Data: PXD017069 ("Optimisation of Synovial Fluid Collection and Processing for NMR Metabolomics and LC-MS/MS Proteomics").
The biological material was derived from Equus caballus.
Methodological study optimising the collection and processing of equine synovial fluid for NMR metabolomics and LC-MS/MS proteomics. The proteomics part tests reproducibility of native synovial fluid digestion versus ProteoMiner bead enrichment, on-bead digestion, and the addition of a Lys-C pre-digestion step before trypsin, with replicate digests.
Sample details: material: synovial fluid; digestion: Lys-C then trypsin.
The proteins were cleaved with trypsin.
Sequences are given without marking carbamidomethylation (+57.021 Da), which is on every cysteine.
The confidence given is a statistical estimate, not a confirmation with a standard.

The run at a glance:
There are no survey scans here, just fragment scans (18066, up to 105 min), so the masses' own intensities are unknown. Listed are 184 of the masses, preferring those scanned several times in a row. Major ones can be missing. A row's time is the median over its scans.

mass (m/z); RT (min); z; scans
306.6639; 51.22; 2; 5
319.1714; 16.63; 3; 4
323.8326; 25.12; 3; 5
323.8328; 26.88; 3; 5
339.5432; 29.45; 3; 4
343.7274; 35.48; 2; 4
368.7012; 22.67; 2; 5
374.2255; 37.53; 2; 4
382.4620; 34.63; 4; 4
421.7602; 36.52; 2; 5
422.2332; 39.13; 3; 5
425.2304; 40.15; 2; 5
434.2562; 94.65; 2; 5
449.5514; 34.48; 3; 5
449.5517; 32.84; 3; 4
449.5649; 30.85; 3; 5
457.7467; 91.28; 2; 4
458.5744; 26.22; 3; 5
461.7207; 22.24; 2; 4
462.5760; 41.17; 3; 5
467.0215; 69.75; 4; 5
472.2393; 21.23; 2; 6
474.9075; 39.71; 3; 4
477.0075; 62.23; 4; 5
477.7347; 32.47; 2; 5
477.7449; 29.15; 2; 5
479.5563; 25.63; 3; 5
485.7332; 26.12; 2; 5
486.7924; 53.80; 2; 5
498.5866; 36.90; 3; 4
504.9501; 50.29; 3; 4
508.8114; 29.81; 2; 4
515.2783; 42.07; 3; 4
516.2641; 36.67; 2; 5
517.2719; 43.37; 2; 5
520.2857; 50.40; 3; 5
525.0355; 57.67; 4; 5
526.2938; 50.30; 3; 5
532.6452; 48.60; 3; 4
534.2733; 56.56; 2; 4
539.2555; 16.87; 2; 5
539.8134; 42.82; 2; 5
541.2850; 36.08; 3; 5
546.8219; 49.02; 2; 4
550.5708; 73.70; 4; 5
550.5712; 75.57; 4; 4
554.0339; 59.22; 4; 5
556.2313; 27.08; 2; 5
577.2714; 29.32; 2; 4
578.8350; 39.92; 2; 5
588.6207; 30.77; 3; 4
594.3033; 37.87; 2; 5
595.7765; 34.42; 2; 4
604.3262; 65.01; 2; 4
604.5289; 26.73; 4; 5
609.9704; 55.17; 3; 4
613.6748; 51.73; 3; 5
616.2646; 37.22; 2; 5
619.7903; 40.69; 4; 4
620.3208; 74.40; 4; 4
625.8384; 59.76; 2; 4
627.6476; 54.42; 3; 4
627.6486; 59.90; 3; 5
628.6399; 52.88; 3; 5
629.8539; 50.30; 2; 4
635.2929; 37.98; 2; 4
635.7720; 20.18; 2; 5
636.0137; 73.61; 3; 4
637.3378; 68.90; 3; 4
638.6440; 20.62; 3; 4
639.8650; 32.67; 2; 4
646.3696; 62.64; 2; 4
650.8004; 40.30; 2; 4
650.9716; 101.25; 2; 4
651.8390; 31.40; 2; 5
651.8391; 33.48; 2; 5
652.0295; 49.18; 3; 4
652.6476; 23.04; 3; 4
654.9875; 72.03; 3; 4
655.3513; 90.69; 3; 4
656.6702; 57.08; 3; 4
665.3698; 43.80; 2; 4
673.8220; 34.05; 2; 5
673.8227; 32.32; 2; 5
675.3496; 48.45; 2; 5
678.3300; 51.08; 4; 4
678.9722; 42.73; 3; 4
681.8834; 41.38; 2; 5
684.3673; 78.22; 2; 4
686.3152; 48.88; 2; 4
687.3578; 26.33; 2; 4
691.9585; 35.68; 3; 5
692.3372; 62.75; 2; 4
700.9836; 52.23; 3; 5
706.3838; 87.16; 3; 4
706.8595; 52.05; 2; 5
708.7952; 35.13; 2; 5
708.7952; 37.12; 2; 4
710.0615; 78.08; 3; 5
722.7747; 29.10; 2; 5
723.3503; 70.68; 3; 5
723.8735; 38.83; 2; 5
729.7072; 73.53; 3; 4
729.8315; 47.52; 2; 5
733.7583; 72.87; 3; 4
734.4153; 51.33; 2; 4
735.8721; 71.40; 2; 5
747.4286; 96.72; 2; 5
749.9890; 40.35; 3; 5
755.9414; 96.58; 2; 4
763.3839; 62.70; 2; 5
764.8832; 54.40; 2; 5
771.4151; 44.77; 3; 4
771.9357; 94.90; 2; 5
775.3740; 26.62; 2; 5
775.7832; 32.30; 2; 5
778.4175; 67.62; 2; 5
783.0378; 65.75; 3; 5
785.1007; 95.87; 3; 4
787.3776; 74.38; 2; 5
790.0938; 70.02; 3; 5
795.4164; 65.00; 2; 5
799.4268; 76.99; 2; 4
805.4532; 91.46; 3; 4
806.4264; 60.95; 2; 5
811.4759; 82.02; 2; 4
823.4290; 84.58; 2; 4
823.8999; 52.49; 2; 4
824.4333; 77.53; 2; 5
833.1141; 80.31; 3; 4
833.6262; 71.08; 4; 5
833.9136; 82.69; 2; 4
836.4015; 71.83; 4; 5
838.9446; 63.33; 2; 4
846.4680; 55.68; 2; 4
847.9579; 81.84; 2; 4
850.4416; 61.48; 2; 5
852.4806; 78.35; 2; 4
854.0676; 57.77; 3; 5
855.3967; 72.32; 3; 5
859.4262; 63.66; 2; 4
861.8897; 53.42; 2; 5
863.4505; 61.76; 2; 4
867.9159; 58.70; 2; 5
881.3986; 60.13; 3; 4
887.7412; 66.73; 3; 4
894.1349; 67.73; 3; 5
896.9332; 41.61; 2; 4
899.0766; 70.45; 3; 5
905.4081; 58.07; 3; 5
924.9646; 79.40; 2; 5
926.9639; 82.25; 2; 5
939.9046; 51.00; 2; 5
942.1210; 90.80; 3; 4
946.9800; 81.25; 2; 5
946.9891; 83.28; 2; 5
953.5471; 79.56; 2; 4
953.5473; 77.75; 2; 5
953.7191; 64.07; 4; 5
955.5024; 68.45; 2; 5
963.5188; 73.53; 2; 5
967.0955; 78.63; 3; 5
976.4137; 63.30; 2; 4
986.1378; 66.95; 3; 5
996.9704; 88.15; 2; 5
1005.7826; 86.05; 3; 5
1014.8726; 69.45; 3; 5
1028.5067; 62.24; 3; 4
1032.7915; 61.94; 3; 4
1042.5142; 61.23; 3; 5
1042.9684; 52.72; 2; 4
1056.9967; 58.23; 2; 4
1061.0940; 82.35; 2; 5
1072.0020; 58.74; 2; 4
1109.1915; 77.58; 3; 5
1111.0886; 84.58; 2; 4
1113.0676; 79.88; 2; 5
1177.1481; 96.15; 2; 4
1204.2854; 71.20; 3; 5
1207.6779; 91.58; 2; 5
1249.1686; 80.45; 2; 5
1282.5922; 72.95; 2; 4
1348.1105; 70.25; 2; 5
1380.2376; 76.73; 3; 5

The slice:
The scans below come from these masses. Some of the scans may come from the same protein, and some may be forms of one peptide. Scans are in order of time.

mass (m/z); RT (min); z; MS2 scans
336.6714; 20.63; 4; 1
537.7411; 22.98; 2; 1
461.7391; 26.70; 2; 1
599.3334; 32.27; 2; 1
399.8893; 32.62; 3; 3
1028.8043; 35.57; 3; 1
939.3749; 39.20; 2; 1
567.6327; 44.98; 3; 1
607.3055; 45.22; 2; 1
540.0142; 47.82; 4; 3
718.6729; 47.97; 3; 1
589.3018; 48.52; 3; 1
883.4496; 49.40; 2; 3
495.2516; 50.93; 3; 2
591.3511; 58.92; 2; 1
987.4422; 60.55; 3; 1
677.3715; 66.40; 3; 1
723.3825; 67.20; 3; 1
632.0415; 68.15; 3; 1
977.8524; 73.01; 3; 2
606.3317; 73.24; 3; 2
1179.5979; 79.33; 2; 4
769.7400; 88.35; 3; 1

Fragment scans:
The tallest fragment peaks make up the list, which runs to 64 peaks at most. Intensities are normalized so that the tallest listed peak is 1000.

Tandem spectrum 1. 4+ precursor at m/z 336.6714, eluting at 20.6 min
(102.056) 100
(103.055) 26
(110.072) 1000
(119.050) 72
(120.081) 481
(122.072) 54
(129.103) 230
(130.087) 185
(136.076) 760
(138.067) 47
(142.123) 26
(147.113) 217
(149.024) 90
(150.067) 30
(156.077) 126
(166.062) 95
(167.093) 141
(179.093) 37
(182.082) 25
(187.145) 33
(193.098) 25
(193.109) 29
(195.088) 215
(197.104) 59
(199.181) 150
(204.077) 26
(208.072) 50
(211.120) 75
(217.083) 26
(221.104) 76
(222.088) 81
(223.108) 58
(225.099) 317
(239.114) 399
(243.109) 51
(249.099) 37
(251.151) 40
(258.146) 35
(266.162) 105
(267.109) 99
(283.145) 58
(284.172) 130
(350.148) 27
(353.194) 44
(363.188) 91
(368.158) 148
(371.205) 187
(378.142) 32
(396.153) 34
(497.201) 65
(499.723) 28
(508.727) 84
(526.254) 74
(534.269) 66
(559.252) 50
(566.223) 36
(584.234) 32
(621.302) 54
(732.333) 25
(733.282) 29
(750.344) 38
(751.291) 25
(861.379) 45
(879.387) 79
Ranked matches:
1) LITHEESYSHK (99%)
Source protein: Complement factor H (CFH, F7E3H8)
Peak labels: 102.06 [E immonium], 110.07 [H immonium], 129.10 [y1-H2O], 130.09 [y1-NH3], 136.08 [Y immonium], 147.11 [y1], 197.10 [int SH-CO], 199.18 [a2], 211.12 [int TH-CO], 217.08 [int ES], 221.10 [int TH-H2O], 225.10 [int SH], 239.11 [int TH], 249.10 [int HE-H2O], 266.16 [y2-H2O], 267.11 [int HE], 284.17 [y2], 350.15 [int THE-H2O], 353.19 [y3-H2O], 368.16 [int THE], 371.21 [y3], 378.14 [int HEE-H2O], 396.15 [int HEE], 497.20 [int THEE], 499.72 [y8-H2O++], 508.73 [y8++], 534.27 [y4], 559.25 [y9++], 621.30 [y5], 732.33 [y6-H2O], 750.34 [y6], 861.38 [y7-H2O], 879.39 [y7]

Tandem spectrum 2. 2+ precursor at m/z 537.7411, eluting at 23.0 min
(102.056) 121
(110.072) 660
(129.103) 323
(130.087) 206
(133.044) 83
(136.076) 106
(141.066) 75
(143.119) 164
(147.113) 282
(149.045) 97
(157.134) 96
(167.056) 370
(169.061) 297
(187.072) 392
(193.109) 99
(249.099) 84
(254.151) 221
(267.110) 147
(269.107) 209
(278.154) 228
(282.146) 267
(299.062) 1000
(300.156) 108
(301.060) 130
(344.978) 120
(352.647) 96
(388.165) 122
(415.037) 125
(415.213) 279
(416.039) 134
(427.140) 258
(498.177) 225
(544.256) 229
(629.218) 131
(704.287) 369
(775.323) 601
Ranked matches:
1) EGLACEHMK (99%)
Source protein: Complement C8 alpha chain (C8A, A0A5F5PQS3)
Peak labels: 102.06 [a1], 110.07 [H immonium], 129.10 [y1-H2O], 130.09 [y1-NH3], 133.04 [C(cam) immonium], 147.11 [y1], 169.06 [b2-H2O], 187.07 [b2], 249.10 [int EH-H2O], 267.11 [int EH], 269.11 [int HM], 278.15 [y2], 282.15 [b3-H2O], 300.16 [b3], 352.65 [y5++], 388.17 [y6++], 415.21 [y3], 427.14 [int CEH], 498.18 [int ACEH], 544.26 [y4], 704.29 [y5], 775.32 [y6]

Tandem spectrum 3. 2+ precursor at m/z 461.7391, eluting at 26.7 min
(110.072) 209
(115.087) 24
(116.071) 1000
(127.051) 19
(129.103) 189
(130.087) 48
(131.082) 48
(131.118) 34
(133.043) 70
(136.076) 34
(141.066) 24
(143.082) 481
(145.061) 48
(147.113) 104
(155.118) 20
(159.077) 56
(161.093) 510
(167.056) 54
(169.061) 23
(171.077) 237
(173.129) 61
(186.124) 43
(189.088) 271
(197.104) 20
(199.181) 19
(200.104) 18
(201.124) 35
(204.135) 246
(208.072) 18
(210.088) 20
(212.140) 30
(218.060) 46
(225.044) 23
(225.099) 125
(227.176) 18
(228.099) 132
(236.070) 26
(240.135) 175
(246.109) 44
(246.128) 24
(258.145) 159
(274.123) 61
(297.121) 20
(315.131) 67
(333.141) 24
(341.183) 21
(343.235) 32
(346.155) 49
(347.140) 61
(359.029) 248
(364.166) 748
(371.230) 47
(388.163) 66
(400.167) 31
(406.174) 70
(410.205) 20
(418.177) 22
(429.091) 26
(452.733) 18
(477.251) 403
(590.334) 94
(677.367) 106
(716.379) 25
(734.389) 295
Ranked matches:
1) STGSIICGK (99%)
Source protein: Complement factor H (CFH, F7E3H8)
Peak labels: 127.05 [int GS-H2O], 129.10 [y1-H2O], 130.09 [y1-NH3], 131.08 [int TG-CO], 133.04 [C(cam) immonium], 141.07 [int TG-H2O], 145.06 [int GS], 147.11 [y1], 159.08 [int TG], 161.09 [a2], 171.08 [b2-H2O], 173.13 [int SI-CO], 186.12 [y2-H2O], 189.09 [b2], 199.18 [int II-CO], 201.12 [int SI], 204.14 [y2], 218.06 [int CG], 227.18 [int II], 228.10 [b3-H2O], 240.14 [int GSI-H2O], 246.11 [b3], 246.13 [int IC-CO], 258.15 [int GSI], 274.12 [int IC], 315.13 [b4-H2O], 333.14 [b4], 346.16 [y3-H2O], 347.14 [y3-NH3], 364.17 [y3], 371.23 [int GSII], 452.73 [precursor-H2O++], 477.25 [y4], 590.33 [y5], 677.37 [y6], 716.38 [y7-H2O], 734.39 [y7]

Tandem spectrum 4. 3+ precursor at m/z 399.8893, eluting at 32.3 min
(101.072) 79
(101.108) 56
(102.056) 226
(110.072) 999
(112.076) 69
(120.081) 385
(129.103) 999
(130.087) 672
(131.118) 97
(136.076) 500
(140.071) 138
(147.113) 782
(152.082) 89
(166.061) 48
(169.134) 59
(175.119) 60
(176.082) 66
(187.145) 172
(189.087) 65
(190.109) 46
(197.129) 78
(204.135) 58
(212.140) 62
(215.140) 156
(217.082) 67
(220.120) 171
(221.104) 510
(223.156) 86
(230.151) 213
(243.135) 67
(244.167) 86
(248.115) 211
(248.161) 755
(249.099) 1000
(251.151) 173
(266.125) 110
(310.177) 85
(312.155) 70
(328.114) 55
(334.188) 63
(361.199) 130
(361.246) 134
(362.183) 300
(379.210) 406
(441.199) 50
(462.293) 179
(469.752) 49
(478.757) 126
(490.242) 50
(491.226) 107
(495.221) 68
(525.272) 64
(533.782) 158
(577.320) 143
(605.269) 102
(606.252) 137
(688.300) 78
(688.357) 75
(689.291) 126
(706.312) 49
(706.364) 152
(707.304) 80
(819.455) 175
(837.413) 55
Ranked matches:
1) LQHLEDTLTK (99%)
Source protein: Alpha-1-antiproteinase 2 (P38029)
Peak labels: 101.07 [Q immonium], 101.11 [K immonium], 102.06 [E immonium], 110.07 [H immonium], 129.10 [y1-H2O], 130.09 [y1-NH3], 147.11 [y1], 187.15 [int TL-CO], 189.09 [int DT-CO], 190.11 [b3++], 197.13 [int TL-H2O], 215.14 [int TL], 217.08 [int DT], 223.16 [int HL-CO], 230.15 [y2-H2O], 243.14 [int LE], 248.16 [y2], 251.15 [int HL], 266.13 [int QH], 361.20 [b3-H2O], 361.25 [y3], 362.18 [b3-NH3], 379.21 [b3], 462.29 [y4], 469.75 [y8-H2O++], 478.76 [y8++], 495.22 [int HLED], 533.78 [y9-H2O++], 577.32 [y5], 688.36 [y6-H2O], 706.36 [y6], 819.46 [y7], 837.41 [b7]

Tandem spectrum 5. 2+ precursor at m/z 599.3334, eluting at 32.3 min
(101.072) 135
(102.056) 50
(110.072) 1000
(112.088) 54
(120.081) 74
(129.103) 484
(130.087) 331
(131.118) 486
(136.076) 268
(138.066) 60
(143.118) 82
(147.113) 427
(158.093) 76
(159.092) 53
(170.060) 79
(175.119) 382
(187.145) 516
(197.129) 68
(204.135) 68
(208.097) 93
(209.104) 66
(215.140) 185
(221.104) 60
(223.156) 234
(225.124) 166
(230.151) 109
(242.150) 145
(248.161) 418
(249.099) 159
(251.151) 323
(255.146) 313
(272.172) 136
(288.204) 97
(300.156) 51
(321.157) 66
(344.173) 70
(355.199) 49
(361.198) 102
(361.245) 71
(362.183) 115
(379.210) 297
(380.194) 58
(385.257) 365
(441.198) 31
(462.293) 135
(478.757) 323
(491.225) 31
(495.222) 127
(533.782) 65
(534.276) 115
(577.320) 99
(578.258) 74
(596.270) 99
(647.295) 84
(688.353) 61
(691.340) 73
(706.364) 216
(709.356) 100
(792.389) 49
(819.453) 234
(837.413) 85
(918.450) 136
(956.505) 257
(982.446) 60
The same neutral mass as scan 4, in a different charge state and at about the same time. Recurring here: that scan's y1, y2, y3, y4, y5, y6, y7 and y8++.
Ranked matches:
1) LQHLEDTLTK (90%)
Source protein: Alpha-1-antiproteinase 2 (P38029)
Peak labels: 101.07 [Q immonium], 102.06 [E immonium], 110.07 [H immonium], 129.10 [y1-H2O], 130.09 [y1-NH3], 147.11 [y1], 187.15 [int TL-CO], 197.13 [int TL-H2O], 215.14 [int TL], 223.16 [int HL-CO], 225.12 [b2-NH3], 230.15 [y2-H2O], 242.15 [b2], 248.16 [y2], 251.15 [int HL], 361.20 [b3-H2O], 361.25 [y3], 362.18 [b3-NH3], 379.21 [b3], 380.19 [int HLE], 462.29 [y4], 478.76 [y8++], 495.22 [int HLED], 533.78 [y9-H2O++], 534.28 [y9-NH3++], 577.32 [y5], 688.35 [y6-H2O], 706.36 [y6], 819.45 [y7], 837.41 [b7], 956.51 [y8]

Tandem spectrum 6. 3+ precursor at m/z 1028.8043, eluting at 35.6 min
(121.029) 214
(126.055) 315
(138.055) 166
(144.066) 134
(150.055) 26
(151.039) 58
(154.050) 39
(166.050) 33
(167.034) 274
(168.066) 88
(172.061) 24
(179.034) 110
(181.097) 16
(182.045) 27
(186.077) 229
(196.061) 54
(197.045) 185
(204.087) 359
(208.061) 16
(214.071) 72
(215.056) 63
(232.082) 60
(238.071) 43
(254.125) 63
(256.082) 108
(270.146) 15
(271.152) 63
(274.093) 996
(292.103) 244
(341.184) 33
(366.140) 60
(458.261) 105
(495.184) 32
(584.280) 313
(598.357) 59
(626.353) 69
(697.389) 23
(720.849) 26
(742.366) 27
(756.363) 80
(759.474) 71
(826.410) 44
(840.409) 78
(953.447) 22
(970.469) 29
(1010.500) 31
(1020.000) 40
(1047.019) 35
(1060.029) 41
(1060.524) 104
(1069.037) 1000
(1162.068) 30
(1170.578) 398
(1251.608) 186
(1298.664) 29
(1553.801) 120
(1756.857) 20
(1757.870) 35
Ranked matches: unknown

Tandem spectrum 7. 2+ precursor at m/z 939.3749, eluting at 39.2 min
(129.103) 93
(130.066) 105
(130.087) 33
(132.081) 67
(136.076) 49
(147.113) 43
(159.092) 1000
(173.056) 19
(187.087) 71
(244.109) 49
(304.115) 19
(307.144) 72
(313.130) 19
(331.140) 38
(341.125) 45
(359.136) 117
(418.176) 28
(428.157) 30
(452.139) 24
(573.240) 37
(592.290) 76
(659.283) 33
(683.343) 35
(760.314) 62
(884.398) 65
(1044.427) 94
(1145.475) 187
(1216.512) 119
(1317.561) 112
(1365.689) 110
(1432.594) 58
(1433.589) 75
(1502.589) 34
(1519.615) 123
Ranked matches:
1) DGWSDTATCYERECK (90%)
Source protein: Complement factor H (CFH, F7E3H8)
Peak labels: 129.10 [y1-H2O], 130.09 [y1-NH3], 136.08 [Y immonium], 147.11 [y1], 159.09 [W immonium], 173.06 [b2], 244.11 [int GW], 304.12 [int SDT], 307.14 [y2], 331.14 [a3], 341.13 [b3-H2O], 359.14 [b3], 418.18 [y3-H2O], 428.16 [b4-H2O], 573.24 [y8++], 592.29 [y4], 659.28 [y10++], 760.31 [y12++], 884.40 [y6], 1044.43 [y7], 1145.48 [y8], 1216.51 [y9], 1317.56 [y10], 1432.59 [y11], 1433.59 [y11 13C], 1502.59 [y12-NH3], 1519.62 [y12]

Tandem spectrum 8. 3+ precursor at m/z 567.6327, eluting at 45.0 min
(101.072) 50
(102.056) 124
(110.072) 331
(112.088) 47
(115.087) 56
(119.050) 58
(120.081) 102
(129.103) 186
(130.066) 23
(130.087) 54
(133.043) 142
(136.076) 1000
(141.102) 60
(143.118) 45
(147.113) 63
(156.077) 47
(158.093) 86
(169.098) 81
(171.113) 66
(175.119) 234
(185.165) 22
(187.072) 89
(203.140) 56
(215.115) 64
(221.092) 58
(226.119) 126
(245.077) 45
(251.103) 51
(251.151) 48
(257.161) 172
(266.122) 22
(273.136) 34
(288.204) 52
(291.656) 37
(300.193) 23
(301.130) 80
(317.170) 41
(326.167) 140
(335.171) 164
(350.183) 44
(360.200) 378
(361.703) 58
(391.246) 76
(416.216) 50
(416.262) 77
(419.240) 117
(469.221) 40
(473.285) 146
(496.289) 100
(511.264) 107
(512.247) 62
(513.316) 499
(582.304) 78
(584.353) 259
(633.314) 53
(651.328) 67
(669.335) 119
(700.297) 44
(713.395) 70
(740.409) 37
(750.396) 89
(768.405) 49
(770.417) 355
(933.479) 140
Ranked matches:
1) PAIHYSVYGEAPQIR (90%)
Peak labels: 101.07 [Q immonium], 102.06 [E immonium], 110.07 [H immonium], 112.09 [R-NH3 immonium], 136.08 [Y immonium], 141.10 [a2], 158.09 [y1-NH3], 169.10 [b2], 175.12 [y1], 187.07 [int GE], 221.09 [int YG], 226.12 [int PQ], 251.10 [int YS], 251.15 [int IH], 257.16 [y4++], 273.14 [int HY-CO], 288.20 [y2], 291.66 [b5++], 301.13 [int HY], 326.17 [b6-H2O++], 335.17 [b6++], 391.25 [a4], 416.26 [y3], 419.24 [b4], 496.29 [y4-NH3], 513.32 [y4], 582.30 [b5], 584.35 [y5], 633.31 [y11-NH3++], 651.33 [b6-H2O], 669.34 [b6], 713.40 [y6], 740.41 [a7], 750.40 [b7-H2O], 768.41 [b7], 770.42 [y7], 933.48 [y8]

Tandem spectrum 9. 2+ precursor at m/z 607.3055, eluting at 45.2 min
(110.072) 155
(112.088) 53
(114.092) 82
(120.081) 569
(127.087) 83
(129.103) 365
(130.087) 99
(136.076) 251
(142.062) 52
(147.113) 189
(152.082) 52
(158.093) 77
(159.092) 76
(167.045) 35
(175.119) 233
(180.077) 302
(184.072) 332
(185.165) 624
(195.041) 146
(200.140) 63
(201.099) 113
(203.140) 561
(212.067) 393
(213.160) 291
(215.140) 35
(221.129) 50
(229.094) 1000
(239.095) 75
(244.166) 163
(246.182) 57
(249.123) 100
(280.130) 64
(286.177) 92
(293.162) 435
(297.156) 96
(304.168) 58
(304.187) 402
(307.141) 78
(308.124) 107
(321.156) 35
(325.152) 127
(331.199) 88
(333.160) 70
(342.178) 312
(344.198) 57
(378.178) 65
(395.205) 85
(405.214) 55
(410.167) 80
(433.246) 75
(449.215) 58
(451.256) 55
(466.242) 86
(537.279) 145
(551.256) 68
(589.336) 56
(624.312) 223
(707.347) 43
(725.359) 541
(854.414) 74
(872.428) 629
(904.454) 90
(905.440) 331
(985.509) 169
Ranked matches:
1) NNLFTSAAGYR (99%)
Source protein: Collagen alpha-3(VI) chain (COL6A3, A0A5F5PTP6)
Peak labels: 112.09 [R-NH3 immonium], 120.08 [F immonium], 136.08 [Y immonium], 158.09 [y1-NH3], 175.12 [y1], 201.10 [a2], 212.07 [b2-NH3], 221.13 [int FT-CO], 229.09 [b2], 249.12 [int FT], 321.16 [y2-NH3], 325.15 [b3-NH3], 342.18 [b3], 378.18 [y3-NH3], 395.21 [y3], 449.22 [y4-NH3], 466.24 [y4], 537.28 [y5], 624.31 [y6], 707.35 [y7-H2O], 725.36 [y7], 854.41 [y8-H2O], 872.43 [y8], 985.51 [y9]

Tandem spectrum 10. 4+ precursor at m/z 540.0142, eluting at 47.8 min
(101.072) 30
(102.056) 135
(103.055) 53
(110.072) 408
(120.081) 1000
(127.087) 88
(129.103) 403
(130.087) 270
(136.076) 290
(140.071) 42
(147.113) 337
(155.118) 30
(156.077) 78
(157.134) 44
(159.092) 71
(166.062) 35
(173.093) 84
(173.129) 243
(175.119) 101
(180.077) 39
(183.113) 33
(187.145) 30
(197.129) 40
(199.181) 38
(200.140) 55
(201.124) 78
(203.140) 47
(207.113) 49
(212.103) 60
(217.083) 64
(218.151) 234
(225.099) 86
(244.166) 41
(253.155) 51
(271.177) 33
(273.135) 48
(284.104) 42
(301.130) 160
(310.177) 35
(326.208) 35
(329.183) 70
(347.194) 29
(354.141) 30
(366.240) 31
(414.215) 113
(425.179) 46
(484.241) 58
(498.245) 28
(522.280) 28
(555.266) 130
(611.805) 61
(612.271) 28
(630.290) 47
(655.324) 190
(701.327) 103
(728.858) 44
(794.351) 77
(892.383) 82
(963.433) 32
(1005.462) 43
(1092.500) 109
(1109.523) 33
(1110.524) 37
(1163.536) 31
Ranked matches:
1) LYHSEAFSINFRDTEEAK (99%)
Source protein: Alpha-1-antiproteinase 2 (P38029)
Peak labels: 102.06 [E immonium], 110.07 [H immonium], 120.08 [F immonium], 129.10 [y1-H2O], 130.09 [y1-NH3], 136.08 [Y immonium], 147.11 [y1], 200.14 [y2-H2O], 201.12 [y2-NH3], 217.08 [int SE], 218.15 [y2], 225.10 [int HS], 273.14 [int YH-CO], 301.13 [int YH], 329.18 [y3-H2O], 347.19 [y3], 354.14 [int HSE], 414.22 [b3], 425.18 [int HSEA], 498.25 [y8++], 555.27 [y9++], 611.81 [y10++], 630.29 [b5], 701.33 [b6], 728.86 [y12++], 1092.50 [y9-NH3], 1109.52 [y9], 1110.52 [y9 13C]

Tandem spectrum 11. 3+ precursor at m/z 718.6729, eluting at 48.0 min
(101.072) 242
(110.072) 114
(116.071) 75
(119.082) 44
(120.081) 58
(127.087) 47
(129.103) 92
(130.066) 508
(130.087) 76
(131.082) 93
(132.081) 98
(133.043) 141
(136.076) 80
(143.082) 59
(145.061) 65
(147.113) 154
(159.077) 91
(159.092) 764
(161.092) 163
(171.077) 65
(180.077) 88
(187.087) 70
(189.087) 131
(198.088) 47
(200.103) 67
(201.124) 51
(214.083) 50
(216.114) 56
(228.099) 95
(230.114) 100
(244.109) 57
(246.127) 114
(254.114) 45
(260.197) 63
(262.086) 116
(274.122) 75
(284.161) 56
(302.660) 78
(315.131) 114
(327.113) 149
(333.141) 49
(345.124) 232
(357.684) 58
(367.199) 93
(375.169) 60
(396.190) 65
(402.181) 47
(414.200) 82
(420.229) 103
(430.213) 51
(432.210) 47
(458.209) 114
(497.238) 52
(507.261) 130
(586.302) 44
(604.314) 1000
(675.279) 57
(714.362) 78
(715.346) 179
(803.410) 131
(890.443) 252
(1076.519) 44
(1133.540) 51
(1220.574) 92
Ranked matches:
1) TSGSVTCLQSGWSAQPSCIK (99%)
Source protein: Complement factor H (CFH, F7E3H8)
Peak labels: 101.07 [Q immonium], 129.10 [y1-H2O], 130.09 [y1-NH3], 131.08 [int SA-CO], 133.04 [C(cam) immonium], 145.06 [int SG], 147.11 [y1], 159.08 [int SA], 159.09 [W immonium], 161.09 [a2], 171.08 [b2-H2O], 189.09 [b2], 200.10 [int AQ], 201.12 [int VT], 216.11 [int GW-CO], 228.10 [b3-H2O], 244.11 [int GW], 246.13 [int CL-CO], 260.20 [y2], 262.09 [int TC], 274.12 [int CL], 302.66 [y5++], 315.13 [b4-H2O], 327.11 [int PSC-H2O], 333.14 [b4], 345.12 [int PSC], 357.68 [y6-H2O++], 375.17 [int TCL], 402.18 [int CLQ], 414.20 [b5-H2O], 420.23 [y3], 432.21 [b5], 458.21 [int PSCI], 507.26 [y4], 586.30 [y5-H2O], 604.31 [y5], 675.28 [b7-H2O], 714.36 [y6-H2O], 715.35 [y6-NH3], 803.41 [y7], 890.44 [y8], 1076.52 [y9], 1133.54 [y10], 1220.57 [y11]

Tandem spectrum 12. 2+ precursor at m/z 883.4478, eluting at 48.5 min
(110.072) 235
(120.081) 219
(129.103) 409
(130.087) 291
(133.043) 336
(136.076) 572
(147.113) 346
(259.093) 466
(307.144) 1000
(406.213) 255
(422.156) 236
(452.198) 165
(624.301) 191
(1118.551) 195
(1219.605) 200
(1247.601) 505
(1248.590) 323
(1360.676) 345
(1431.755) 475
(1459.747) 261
Ranked matches:
1) EEYLIQRGEEIVCK (99%)
Source protein: Complement factor H (CFH, F7E3H8)
Peak labels: 129.10 [y1-H2O], 130.09 [y1-NH3], 133.04 [C(cam) immonium], 136.08 [Y immonium], 147.11 [y1], 259.09 [b2], 307.14 [y2], 406.21 [y3], 422.16 [b3], 624.30 [b10++], 1118.55 [b9], 1219.61 [a10], 1247.60 [b10], 1360.68 [b11], 1431.76 [a12], 1459.75 [b12]

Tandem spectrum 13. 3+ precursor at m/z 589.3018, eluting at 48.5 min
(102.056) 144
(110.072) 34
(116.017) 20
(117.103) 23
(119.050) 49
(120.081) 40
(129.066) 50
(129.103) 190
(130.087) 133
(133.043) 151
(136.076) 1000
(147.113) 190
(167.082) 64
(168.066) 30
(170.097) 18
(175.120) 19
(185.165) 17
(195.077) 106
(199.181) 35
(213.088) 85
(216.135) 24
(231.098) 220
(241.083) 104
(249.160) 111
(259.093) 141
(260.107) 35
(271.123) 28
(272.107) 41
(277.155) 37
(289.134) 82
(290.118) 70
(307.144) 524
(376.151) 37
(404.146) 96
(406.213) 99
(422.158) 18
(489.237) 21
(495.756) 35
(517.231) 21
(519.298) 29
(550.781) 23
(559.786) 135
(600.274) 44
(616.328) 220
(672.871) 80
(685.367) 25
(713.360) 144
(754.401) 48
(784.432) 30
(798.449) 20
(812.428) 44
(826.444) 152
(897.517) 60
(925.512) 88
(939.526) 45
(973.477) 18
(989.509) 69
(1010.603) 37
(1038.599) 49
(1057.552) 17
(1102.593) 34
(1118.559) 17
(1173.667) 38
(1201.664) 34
Same neutral mass as scan 12, in a different charge state and at about the same time. Shared peaks include scan 12's b2, b3, b9, y1, y2 and y3.
Ranked matches:
1) EEYLIQRGEEIVCK (99%)
Source protein: Complement factor H (CFH, F7E3H8)
Peak labels: 102.06 [a1], 129.10 [y1-H2O], 130.09 [y1-NH3], 133.04 [C(cam) immonium], 136.08 [Y immonium], 147.11 [y1], 231.10 [a2], 241.08 [b2-H2O], 249.16 [int YL-CO], 259.09 [b2], 260.11 [int VC], 277.16 [int YL], 289.13 [y2-H2O], 290.12 [y2-NH3], 307.14 [y2], 404.15 [b3-H2O], 406.21 [y3], 422.16 [b3], 495.76 [y8++], 517.23 [b4-H2O], 519.30 [y4], 616.33 [y10++], 672.87 [y11++], 754.40 [y12++], 973.48 [y8-NH3], 989.51 [b8], 1118.56 [b9]

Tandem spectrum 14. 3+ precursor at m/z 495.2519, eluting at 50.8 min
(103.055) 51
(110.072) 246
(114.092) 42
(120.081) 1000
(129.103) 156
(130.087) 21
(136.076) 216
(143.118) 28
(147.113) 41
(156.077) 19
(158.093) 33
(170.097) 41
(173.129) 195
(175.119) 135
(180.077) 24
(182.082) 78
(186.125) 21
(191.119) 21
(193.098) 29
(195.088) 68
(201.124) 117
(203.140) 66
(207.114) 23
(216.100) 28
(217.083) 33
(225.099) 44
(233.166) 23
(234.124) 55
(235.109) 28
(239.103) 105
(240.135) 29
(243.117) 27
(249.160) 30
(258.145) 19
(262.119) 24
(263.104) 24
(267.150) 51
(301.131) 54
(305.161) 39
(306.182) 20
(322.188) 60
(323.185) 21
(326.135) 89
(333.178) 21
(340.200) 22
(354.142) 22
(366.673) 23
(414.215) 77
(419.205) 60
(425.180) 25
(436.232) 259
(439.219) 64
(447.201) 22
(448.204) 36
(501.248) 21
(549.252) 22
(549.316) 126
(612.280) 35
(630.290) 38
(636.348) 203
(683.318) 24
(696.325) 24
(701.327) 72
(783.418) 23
Against scan 10, the neutral mass is about 673.29 Da lighter. Recurring here: that scan's b3, b5 and b6. Shifted by that mass: scan 10's y9 to 436.23 (y3 here).
Ranked matches:
1) LYHSEAFSINFR (99%)
Source protein: Alpha-1-antiproteinase 2 (P38029)
Peak labels: 110.07 [H immonium], 120.08 [F immonium], 136.08 [Y immonium], 158.09 [y1-NH3], 173.13 [int SI-CO], 175.12 [y1], 201.12 [int SI], 207.11 [int FS-CO], 217.08 [int SE], 225.10 [int HS], 234.12 [int NF-CO], 235.11 [int FS], 249.16 [a2], 262.12 [int NF], 301.13 [int YH], 305.16 [y2-NH3], 322.19 [y2], 354.14 [int HSE], 414.22 [b3], 419.21 [y3-NH3], 425.18 [int HSEA], 436.23 [y3], 501.25 [b4], 549.32 [y4], 612.28 [b5-H2O], 630.29 [b5], 636.35 [y5], 683.32 [b6-H2O], 701.33 [b6], 783.42 [y6]

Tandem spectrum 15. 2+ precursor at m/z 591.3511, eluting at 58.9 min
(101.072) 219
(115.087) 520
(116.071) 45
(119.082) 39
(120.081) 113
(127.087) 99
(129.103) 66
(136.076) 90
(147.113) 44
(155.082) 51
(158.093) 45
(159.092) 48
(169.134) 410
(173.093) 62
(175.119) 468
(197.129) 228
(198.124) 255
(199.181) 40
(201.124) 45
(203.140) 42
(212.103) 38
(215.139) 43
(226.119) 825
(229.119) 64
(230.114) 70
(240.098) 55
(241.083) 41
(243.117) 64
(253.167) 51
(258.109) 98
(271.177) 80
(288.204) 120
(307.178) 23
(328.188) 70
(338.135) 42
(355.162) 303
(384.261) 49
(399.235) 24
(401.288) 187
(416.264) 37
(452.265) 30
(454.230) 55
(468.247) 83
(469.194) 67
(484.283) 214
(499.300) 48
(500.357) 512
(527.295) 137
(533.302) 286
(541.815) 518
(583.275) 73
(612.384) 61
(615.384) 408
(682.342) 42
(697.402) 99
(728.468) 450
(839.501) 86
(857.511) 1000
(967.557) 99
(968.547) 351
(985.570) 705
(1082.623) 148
Ranked matches:
1) VPQELDVLLR (99%)
Source protein: Phospholipid transfer protein (PLTP, F7CR03)
Peak labels: 101.07 [Q immonium], 158.09 [y1-NH3], 169.13 [a2], 175.12 [y1], 197.13 [b2], 198.12 [int PQ-CO], 201.12 [int LD-CO], 226.12 [int PQ], 229.12 [int LD], 230.11 [int QE-CO], 240.10 [int QE-H2O], 258.11 [int QE], 271.18 [y2-NH3], 288.20 [y2], 307.18 [b3-H2O], 328.19 [int LDV], 355.16 [int PQE], 384.26 [y3-NH3], 401.29 [y3], 454.23 [b4], 468.25 [int PQEL], 484.28 [y8-H2O++], 500.36 [y4], 533.30 [y9-NH3++], 541.82 [y9++], 583.28 [int PQELD], 615.38 [y5], 682.34 [b6], 728.47 [y6], 839.50 [y7-H2O], 857.51 [y7], 967.56 [y8-H2O], 968.55 [y8-NH3], 985.57 [y8], 1082.62 [y9]

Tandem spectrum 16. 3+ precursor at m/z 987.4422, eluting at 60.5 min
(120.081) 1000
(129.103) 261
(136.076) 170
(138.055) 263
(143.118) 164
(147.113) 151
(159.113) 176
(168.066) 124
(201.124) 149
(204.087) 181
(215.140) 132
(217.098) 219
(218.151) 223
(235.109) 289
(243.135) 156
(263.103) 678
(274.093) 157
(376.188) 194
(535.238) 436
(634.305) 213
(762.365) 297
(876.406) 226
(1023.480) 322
Ranked matches:
1) FDLESDTYCRYDSVSVFNGAVSDDAK (90%)
Source protein: Procollagen C-endopeptidase enhancer (PCOLCE, F6WZ69)
Peak labels: 120.08 [F immonium], 129.10 [y1-H2O], 136.08 [Y immonium], 147.11 [y1], 201.12 [y2-NH3], 215.14 [int LE-CO], 218.15 [y2], 235.11 [a2], 243.14 [int LE], 263.10 [b2], 376.19 [b3], 535.24 [y5], 634.31 [y6], 762.37 [y8], 876.41 [y9], 1023.48 [y10]

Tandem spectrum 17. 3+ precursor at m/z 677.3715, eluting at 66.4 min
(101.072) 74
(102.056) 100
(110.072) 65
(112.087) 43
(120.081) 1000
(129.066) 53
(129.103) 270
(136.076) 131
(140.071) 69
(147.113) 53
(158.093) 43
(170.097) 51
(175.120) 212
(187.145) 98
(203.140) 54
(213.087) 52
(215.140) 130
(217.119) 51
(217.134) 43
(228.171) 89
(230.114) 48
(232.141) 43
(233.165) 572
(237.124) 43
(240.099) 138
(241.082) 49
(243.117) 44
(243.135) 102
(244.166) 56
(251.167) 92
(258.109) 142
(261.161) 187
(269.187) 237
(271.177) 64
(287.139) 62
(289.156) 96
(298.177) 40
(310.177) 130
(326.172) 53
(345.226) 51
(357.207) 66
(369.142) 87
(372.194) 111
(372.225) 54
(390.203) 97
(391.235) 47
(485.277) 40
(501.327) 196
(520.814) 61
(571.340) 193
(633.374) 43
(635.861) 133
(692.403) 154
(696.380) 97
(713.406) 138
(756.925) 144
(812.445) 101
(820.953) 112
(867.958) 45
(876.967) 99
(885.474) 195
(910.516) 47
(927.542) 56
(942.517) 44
Ranked matches:
1) FLEQELETITIPDLRGR (99%)
Source protein: Phospholipid transfer protein (PLTP, F7CR03)
Peak labels: 101.07 [Q immonium], 102.06 [E immonium], 112.09 [R-NH3 immonium], 120.08 [F immonium], 158.09 [y1-NH3], 175.12 [y1], 187.15 [int TI-CO], 213.09 [int PD], 215.14 [int TI], 230.11 [int EQ-CO], 232.14 [y2], 233.17 [a2], 240.10 [int EQ-H2O], 243.14 [int LE], 251.17 [y4++], 258.11 [int EQ], 261.16 [b2], 326.17 [int IPD], 357.21 [y6++], 372.19 [b3-H2O], 390.20 [b3], 501.33 [y4], 520.81 [y9++], 571.34 [y10++], 635.86 [y11++], 692.40 [y12++], 696.38 [y6-NH3], 713.41 [y6], 756.93 [y13++], 812.45 [y14-NH3++], 820.95 [y14++], 876.97 [y15-NH3++], 885.47 [y15++], 910.52 [y8-NH3], 927.54 [y8]

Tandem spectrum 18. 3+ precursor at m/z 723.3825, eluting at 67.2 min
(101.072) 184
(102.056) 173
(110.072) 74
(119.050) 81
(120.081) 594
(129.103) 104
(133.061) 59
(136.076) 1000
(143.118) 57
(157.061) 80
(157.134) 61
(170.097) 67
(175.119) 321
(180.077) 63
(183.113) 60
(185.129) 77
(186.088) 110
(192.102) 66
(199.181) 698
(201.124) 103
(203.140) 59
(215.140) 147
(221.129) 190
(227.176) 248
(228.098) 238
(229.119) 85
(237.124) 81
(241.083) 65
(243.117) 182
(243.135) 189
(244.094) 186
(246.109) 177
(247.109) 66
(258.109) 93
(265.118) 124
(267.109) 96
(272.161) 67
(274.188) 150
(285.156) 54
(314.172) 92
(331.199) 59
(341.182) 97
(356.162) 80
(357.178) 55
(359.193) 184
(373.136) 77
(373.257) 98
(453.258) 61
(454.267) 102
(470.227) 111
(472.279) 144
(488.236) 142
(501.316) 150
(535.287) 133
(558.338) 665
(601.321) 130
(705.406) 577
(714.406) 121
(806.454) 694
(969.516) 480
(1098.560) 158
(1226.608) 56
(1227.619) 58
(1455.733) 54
Ranked matches:
1) LISSALELDQEYTFGQVVR (99%)
Source protein: Complement factor H (CFH, F7E3H8)
Peak labels: 101.07 [Q immonium], 102.06 [E immonium], 120.08 [F immonium], 136.08 [Y immonium], 157.13 [int AL-CO], 175.12 [y1], 183.11 [int IS-H2O], 185.13 [int AL], 186.09 [int GQ], 199.18 [a2], 201.12 [int IS], 215.14 [int LE-CO], 227.18 [b2], 228.10 [int SSA-H2O], 229.12 [int LD], 237.12 [int YT-CO], 243.14 [int LE], 244.09 [int DQ], 246.11 [int SSA], 247.11 [int YT-H2O], 258.11 [int QE], 265.12 [int YT], 272.16 [int SAL], 274.19 [y2], 285.16 [int GQV], 314.17 [int ALE], 357.18 [int LDQ], 359.19 [int ISSA], 373.14 [int DQE], 373.26 [y3], 454.27 [b5-H2O], 472.28 [b5], 501.32 [y4], 558.34 [y5], 705.41 [y6], 714.41 [b7], 806.45 [y7], 969.52 [y8], 1098.56 [y9]

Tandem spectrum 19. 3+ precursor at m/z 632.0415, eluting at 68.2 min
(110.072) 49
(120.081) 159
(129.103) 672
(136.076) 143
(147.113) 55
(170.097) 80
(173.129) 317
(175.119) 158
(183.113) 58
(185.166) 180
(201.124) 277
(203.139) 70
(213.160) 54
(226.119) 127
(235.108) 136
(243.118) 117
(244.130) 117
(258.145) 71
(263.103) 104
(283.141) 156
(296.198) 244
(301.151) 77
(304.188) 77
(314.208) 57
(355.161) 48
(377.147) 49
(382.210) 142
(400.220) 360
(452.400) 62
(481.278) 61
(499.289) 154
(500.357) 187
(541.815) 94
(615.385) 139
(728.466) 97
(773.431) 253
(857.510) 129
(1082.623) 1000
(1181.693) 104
Relative to scan 15, this peptide measures about 712.42 Da heavier. Recurring here: that scan's y1, y4, y5, y6, y7, y9 and y9++.
Ranked matches:
1) LSLVGDKVPQELDVLLR (99%)
Source protein: Phospholipid transfer protein (PLTP, F7CR03)
Peak labels: 173.13 [a2], 175.12 [y1], 183.11 [b2-H2O], 185.17 [int LV-CO], 201.12 [b2], 213.16 [int LV], 226.12 [int PQ], 244.13 [int DK], 296.20 [b3-H2O], 301.15 [int GDK], 314.21 [b3], 355.16 [int PQE], 400.22 [int VGDK], 500.36 [y4], 541.82 [y9++], 615.39 [y5], 728.47 [y6], 857.51 [y7], 1082.62 [y9], 1181.69 [y10]

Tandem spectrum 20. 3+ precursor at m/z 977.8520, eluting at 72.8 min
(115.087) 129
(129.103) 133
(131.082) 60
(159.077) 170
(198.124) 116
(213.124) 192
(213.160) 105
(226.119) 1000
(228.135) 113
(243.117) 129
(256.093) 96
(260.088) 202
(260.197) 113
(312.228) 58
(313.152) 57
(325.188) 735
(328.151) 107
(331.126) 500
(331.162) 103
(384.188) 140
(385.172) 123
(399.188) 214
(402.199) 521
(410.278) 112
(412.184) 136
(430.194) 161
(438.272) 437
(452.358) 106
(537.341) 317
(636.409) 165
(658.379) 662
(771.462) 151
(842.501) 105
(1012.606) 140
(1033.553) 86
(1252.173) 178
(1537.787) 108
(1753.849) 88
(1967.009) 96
Ranked matches:
1) ASDGVPQVIVVLTDGHSEDGLALPTAELK (90%)
Source protein: Collagen alpha-3(VI) chain (COL6A3, A0A5F5PTP6)
Peak labels: 129.10 [y1-H2O], 131.08 [a2], 159.08 [b2], 256.09 [b3-H2O], 260.09 [int SDG], 260.20 [y2], 312.23 [int VIV], 325.19 [int VPQ], 331.13 [b4], 399.19 [int PTAE], 402.20 [a5], 412.18 [b5-H2O], 430.19 [b5], 438.27 [int PQVI], 537.34 [int PQVIV], 636.41 [int PQVIVV], 658.38 [y6], 771.46 [y7], 842.50 [y8], 1012.61 [y10], 1537.79 [y15], 1753.85 [y17]

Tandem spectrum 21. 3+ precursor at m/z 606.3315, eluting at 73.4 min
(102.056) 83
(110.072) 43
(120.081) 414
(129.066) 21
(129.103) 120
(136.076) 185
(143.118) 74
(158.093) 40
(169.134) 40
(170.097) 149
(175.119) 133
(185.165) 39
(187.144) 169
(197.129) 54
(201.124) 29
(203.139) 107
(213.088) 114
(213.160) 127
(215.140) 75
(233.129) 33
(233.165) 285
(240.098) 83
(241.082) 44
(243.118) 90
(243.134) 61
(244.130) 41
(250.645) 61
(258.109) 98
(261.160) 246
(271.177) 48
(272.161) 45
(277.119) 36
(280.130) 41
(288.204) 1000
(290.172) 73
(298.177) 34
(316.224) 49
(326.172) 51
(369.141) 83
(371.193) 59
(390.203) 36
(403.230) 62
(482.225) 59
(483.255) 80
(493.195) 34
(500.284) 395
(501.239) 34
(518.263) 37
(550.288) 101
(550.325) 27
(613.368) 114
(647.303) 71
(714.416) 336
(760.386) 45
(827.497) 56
Compared with scan 17, the neutral mass is about 213.12 Da lighter. Recurring here: that scan's b2, b3 and y1. Moved by the same mass, divided by the ion's charge: scan 17's y4 to 288.20 (y2 here), y6 to 500.28 (y4 here), y6++ to 250.65 (y4++ here), y8 to 714.42 (y6 here).
Ranked matches:
1) FLEQELETITIPDLR (99%)
Source protein: Phospholipid transfer protein (PLTP, F7CR03)
Peak labels: 102.06 [E immonium], 120.08 [F immonium], 158.09 [y1-NH3], 175.12 [y1], 187.14 [int TI-CO], 197.13 [int TI-H2O], 213.09 [int PD], 215.14 [int TI], 233.17 [a2], 240.10 [int EQ-H2O], 243.13 [int LE], 250.65 [y4++], 258.11 [int EQ], 261.16 [b2], 271.18 [y2-NH3], 288.20 [y2], 326.17 [int IPD], 371.19 [int LEQ], 390.20 [b3], 403.23 [y3], 483.26 [y4-NH3], 500.28 [y4], 501.24 [b4-NH3], 518.26 [b4], 613.37 [y5], 647.30 [b5], 714.42 [y6], 760.39 [b6], 827.50 [y7]

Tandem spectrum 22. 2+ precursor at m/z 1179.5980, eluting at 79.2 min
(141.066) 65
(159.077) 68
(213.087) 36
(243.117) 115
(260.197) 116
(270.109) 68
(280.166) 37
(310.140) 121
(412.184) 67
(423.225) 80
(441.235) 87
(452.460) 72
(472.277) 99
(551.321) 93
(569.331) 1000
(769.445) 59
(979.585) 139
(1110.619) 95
Ranked matches:
1) GTEAAGTTMWEIMPISLPPDLK (90%)
Source protein: Alpha-1-antiproteinase 2 (P38029)
Peak labels: 141.07 [b2-H2O], 159.08 [b2], 213.09 [int PD], 260.20 [y2], 270.11 [b3-H2O], 310.14 [int PPD], 412.18 [b5-H2O], 423.23 [int LPPD], 472.28 [y4], 551.32 [y5-H2O], 569.33 [y5], 769.45 [y7], 979.59 [y9], 1110.62 [y10]

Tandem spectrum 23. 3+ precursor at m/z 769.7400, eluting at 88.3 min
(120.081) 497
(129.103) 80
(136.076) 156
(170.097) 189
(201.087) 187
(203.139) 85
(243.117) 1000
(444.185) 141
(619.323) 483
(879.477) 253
Ranked matches:
1) AELEEIAFDPTLVFIPAEFR (60%)
2) other (40%)
Source protein: Collagen alpha-3(VI) chain (COL6A3, A0A5F5PTP6), if the peptide is right
Peak labels: 120.08 [F immonium], 201.09 [b2], 619.32 [y5], 879.48 [y7]

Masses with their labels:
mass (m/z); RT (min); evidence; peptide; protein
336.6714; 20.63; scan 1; LITHEESYSHK; CFH
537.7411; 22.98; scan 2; EGLACEHMK; C8A
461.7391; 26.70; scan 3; STGSIICGK; CFH
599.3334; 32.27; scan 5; LQHLEDTLTK; Alpha-1-antiproteinase 2 (P38029)
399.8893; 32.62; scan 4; LQHLEDTLTK; Alpha-1-antiproteinase 2 (P38029)
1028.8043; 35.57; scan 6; unknown; -
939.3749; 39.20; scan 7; DGWSDTATCYERECK; CFH
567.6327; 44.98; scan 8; PAIHYSVYGEAPQIR; -
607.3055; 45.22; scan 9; NNLFTSAAGYR; COL6A3
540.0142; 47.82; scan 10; LYHSEAFSINFRDTEEAK; Alpha-1-antiproteinase 2 (P38029)
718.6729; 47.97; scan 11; TSGSVTCLQSGWSAQPSCIK; CFH
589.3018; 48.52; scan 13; EEYLIQRGEEIVCK; CFH
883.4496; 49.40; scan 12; EEYLIQRGEEIVCK; CFH
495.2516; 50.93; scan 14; LYHSEAFSINFR; Alpha-1-antiproteinase 2 (P38029)
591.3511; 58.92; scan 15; VPQELDVLLR; PLTP
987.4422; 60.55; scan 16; FDLESDTYCRYDSVSVFNGAVSDDAK; PCOLCE
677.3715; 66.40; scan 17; FLEQELETITIPDLRGR; PLTP
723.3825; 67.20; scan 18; LISSALELDQEYTFGQVVR; CFH
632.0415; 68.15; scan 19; LSLVGDKVPQELDVLLR; PLTP
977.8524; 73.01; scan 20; ASDGVPQVIVVLTDGHSEDGLALPTAELK; COL6A3
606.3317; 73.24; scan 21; FLEQELETITIPDLR; PLTP
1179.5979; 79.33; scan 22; GTEAAGTTMWEIMPISLPPDLK; Alpha-1-antiproteinase 2 (P38029)
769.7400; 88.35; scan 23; AELEEIAFDPTLVFIPAEFR (uncertain); COL6A3, if the peptide is right

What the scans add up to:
- Scans 1, 3, 7, 11, 12, 13 and 18: 6 peptides of Complement factor H (CFH, F7E3H8). These scans cover residues 165-183, 496-515, 555-578, 766-776 and 847-860 of its 1192 residues.
- Scans 4, 5, 10, 14 and 22: 4 peptides of Alpha-1-antiproteinase 2 (P38029). These scans cover residues 164-181, 287-296 and 371-392 of its 421 residues.
- Scans 9 and 20: 2 peptides of Collagen alpha-3(VI) chain (COL6A3, A0A5F5PTP6). These scans cover residues 244-272 and 640-650 of its 3273 residues. Scan 23 may belong here too.
- Scans 15, 17, 19 and 21: 4 peptides of Phospholipid transfer protein (PLTP, F7CR03). These scans cover residues 92-108 and 339-355 of its 547 residues.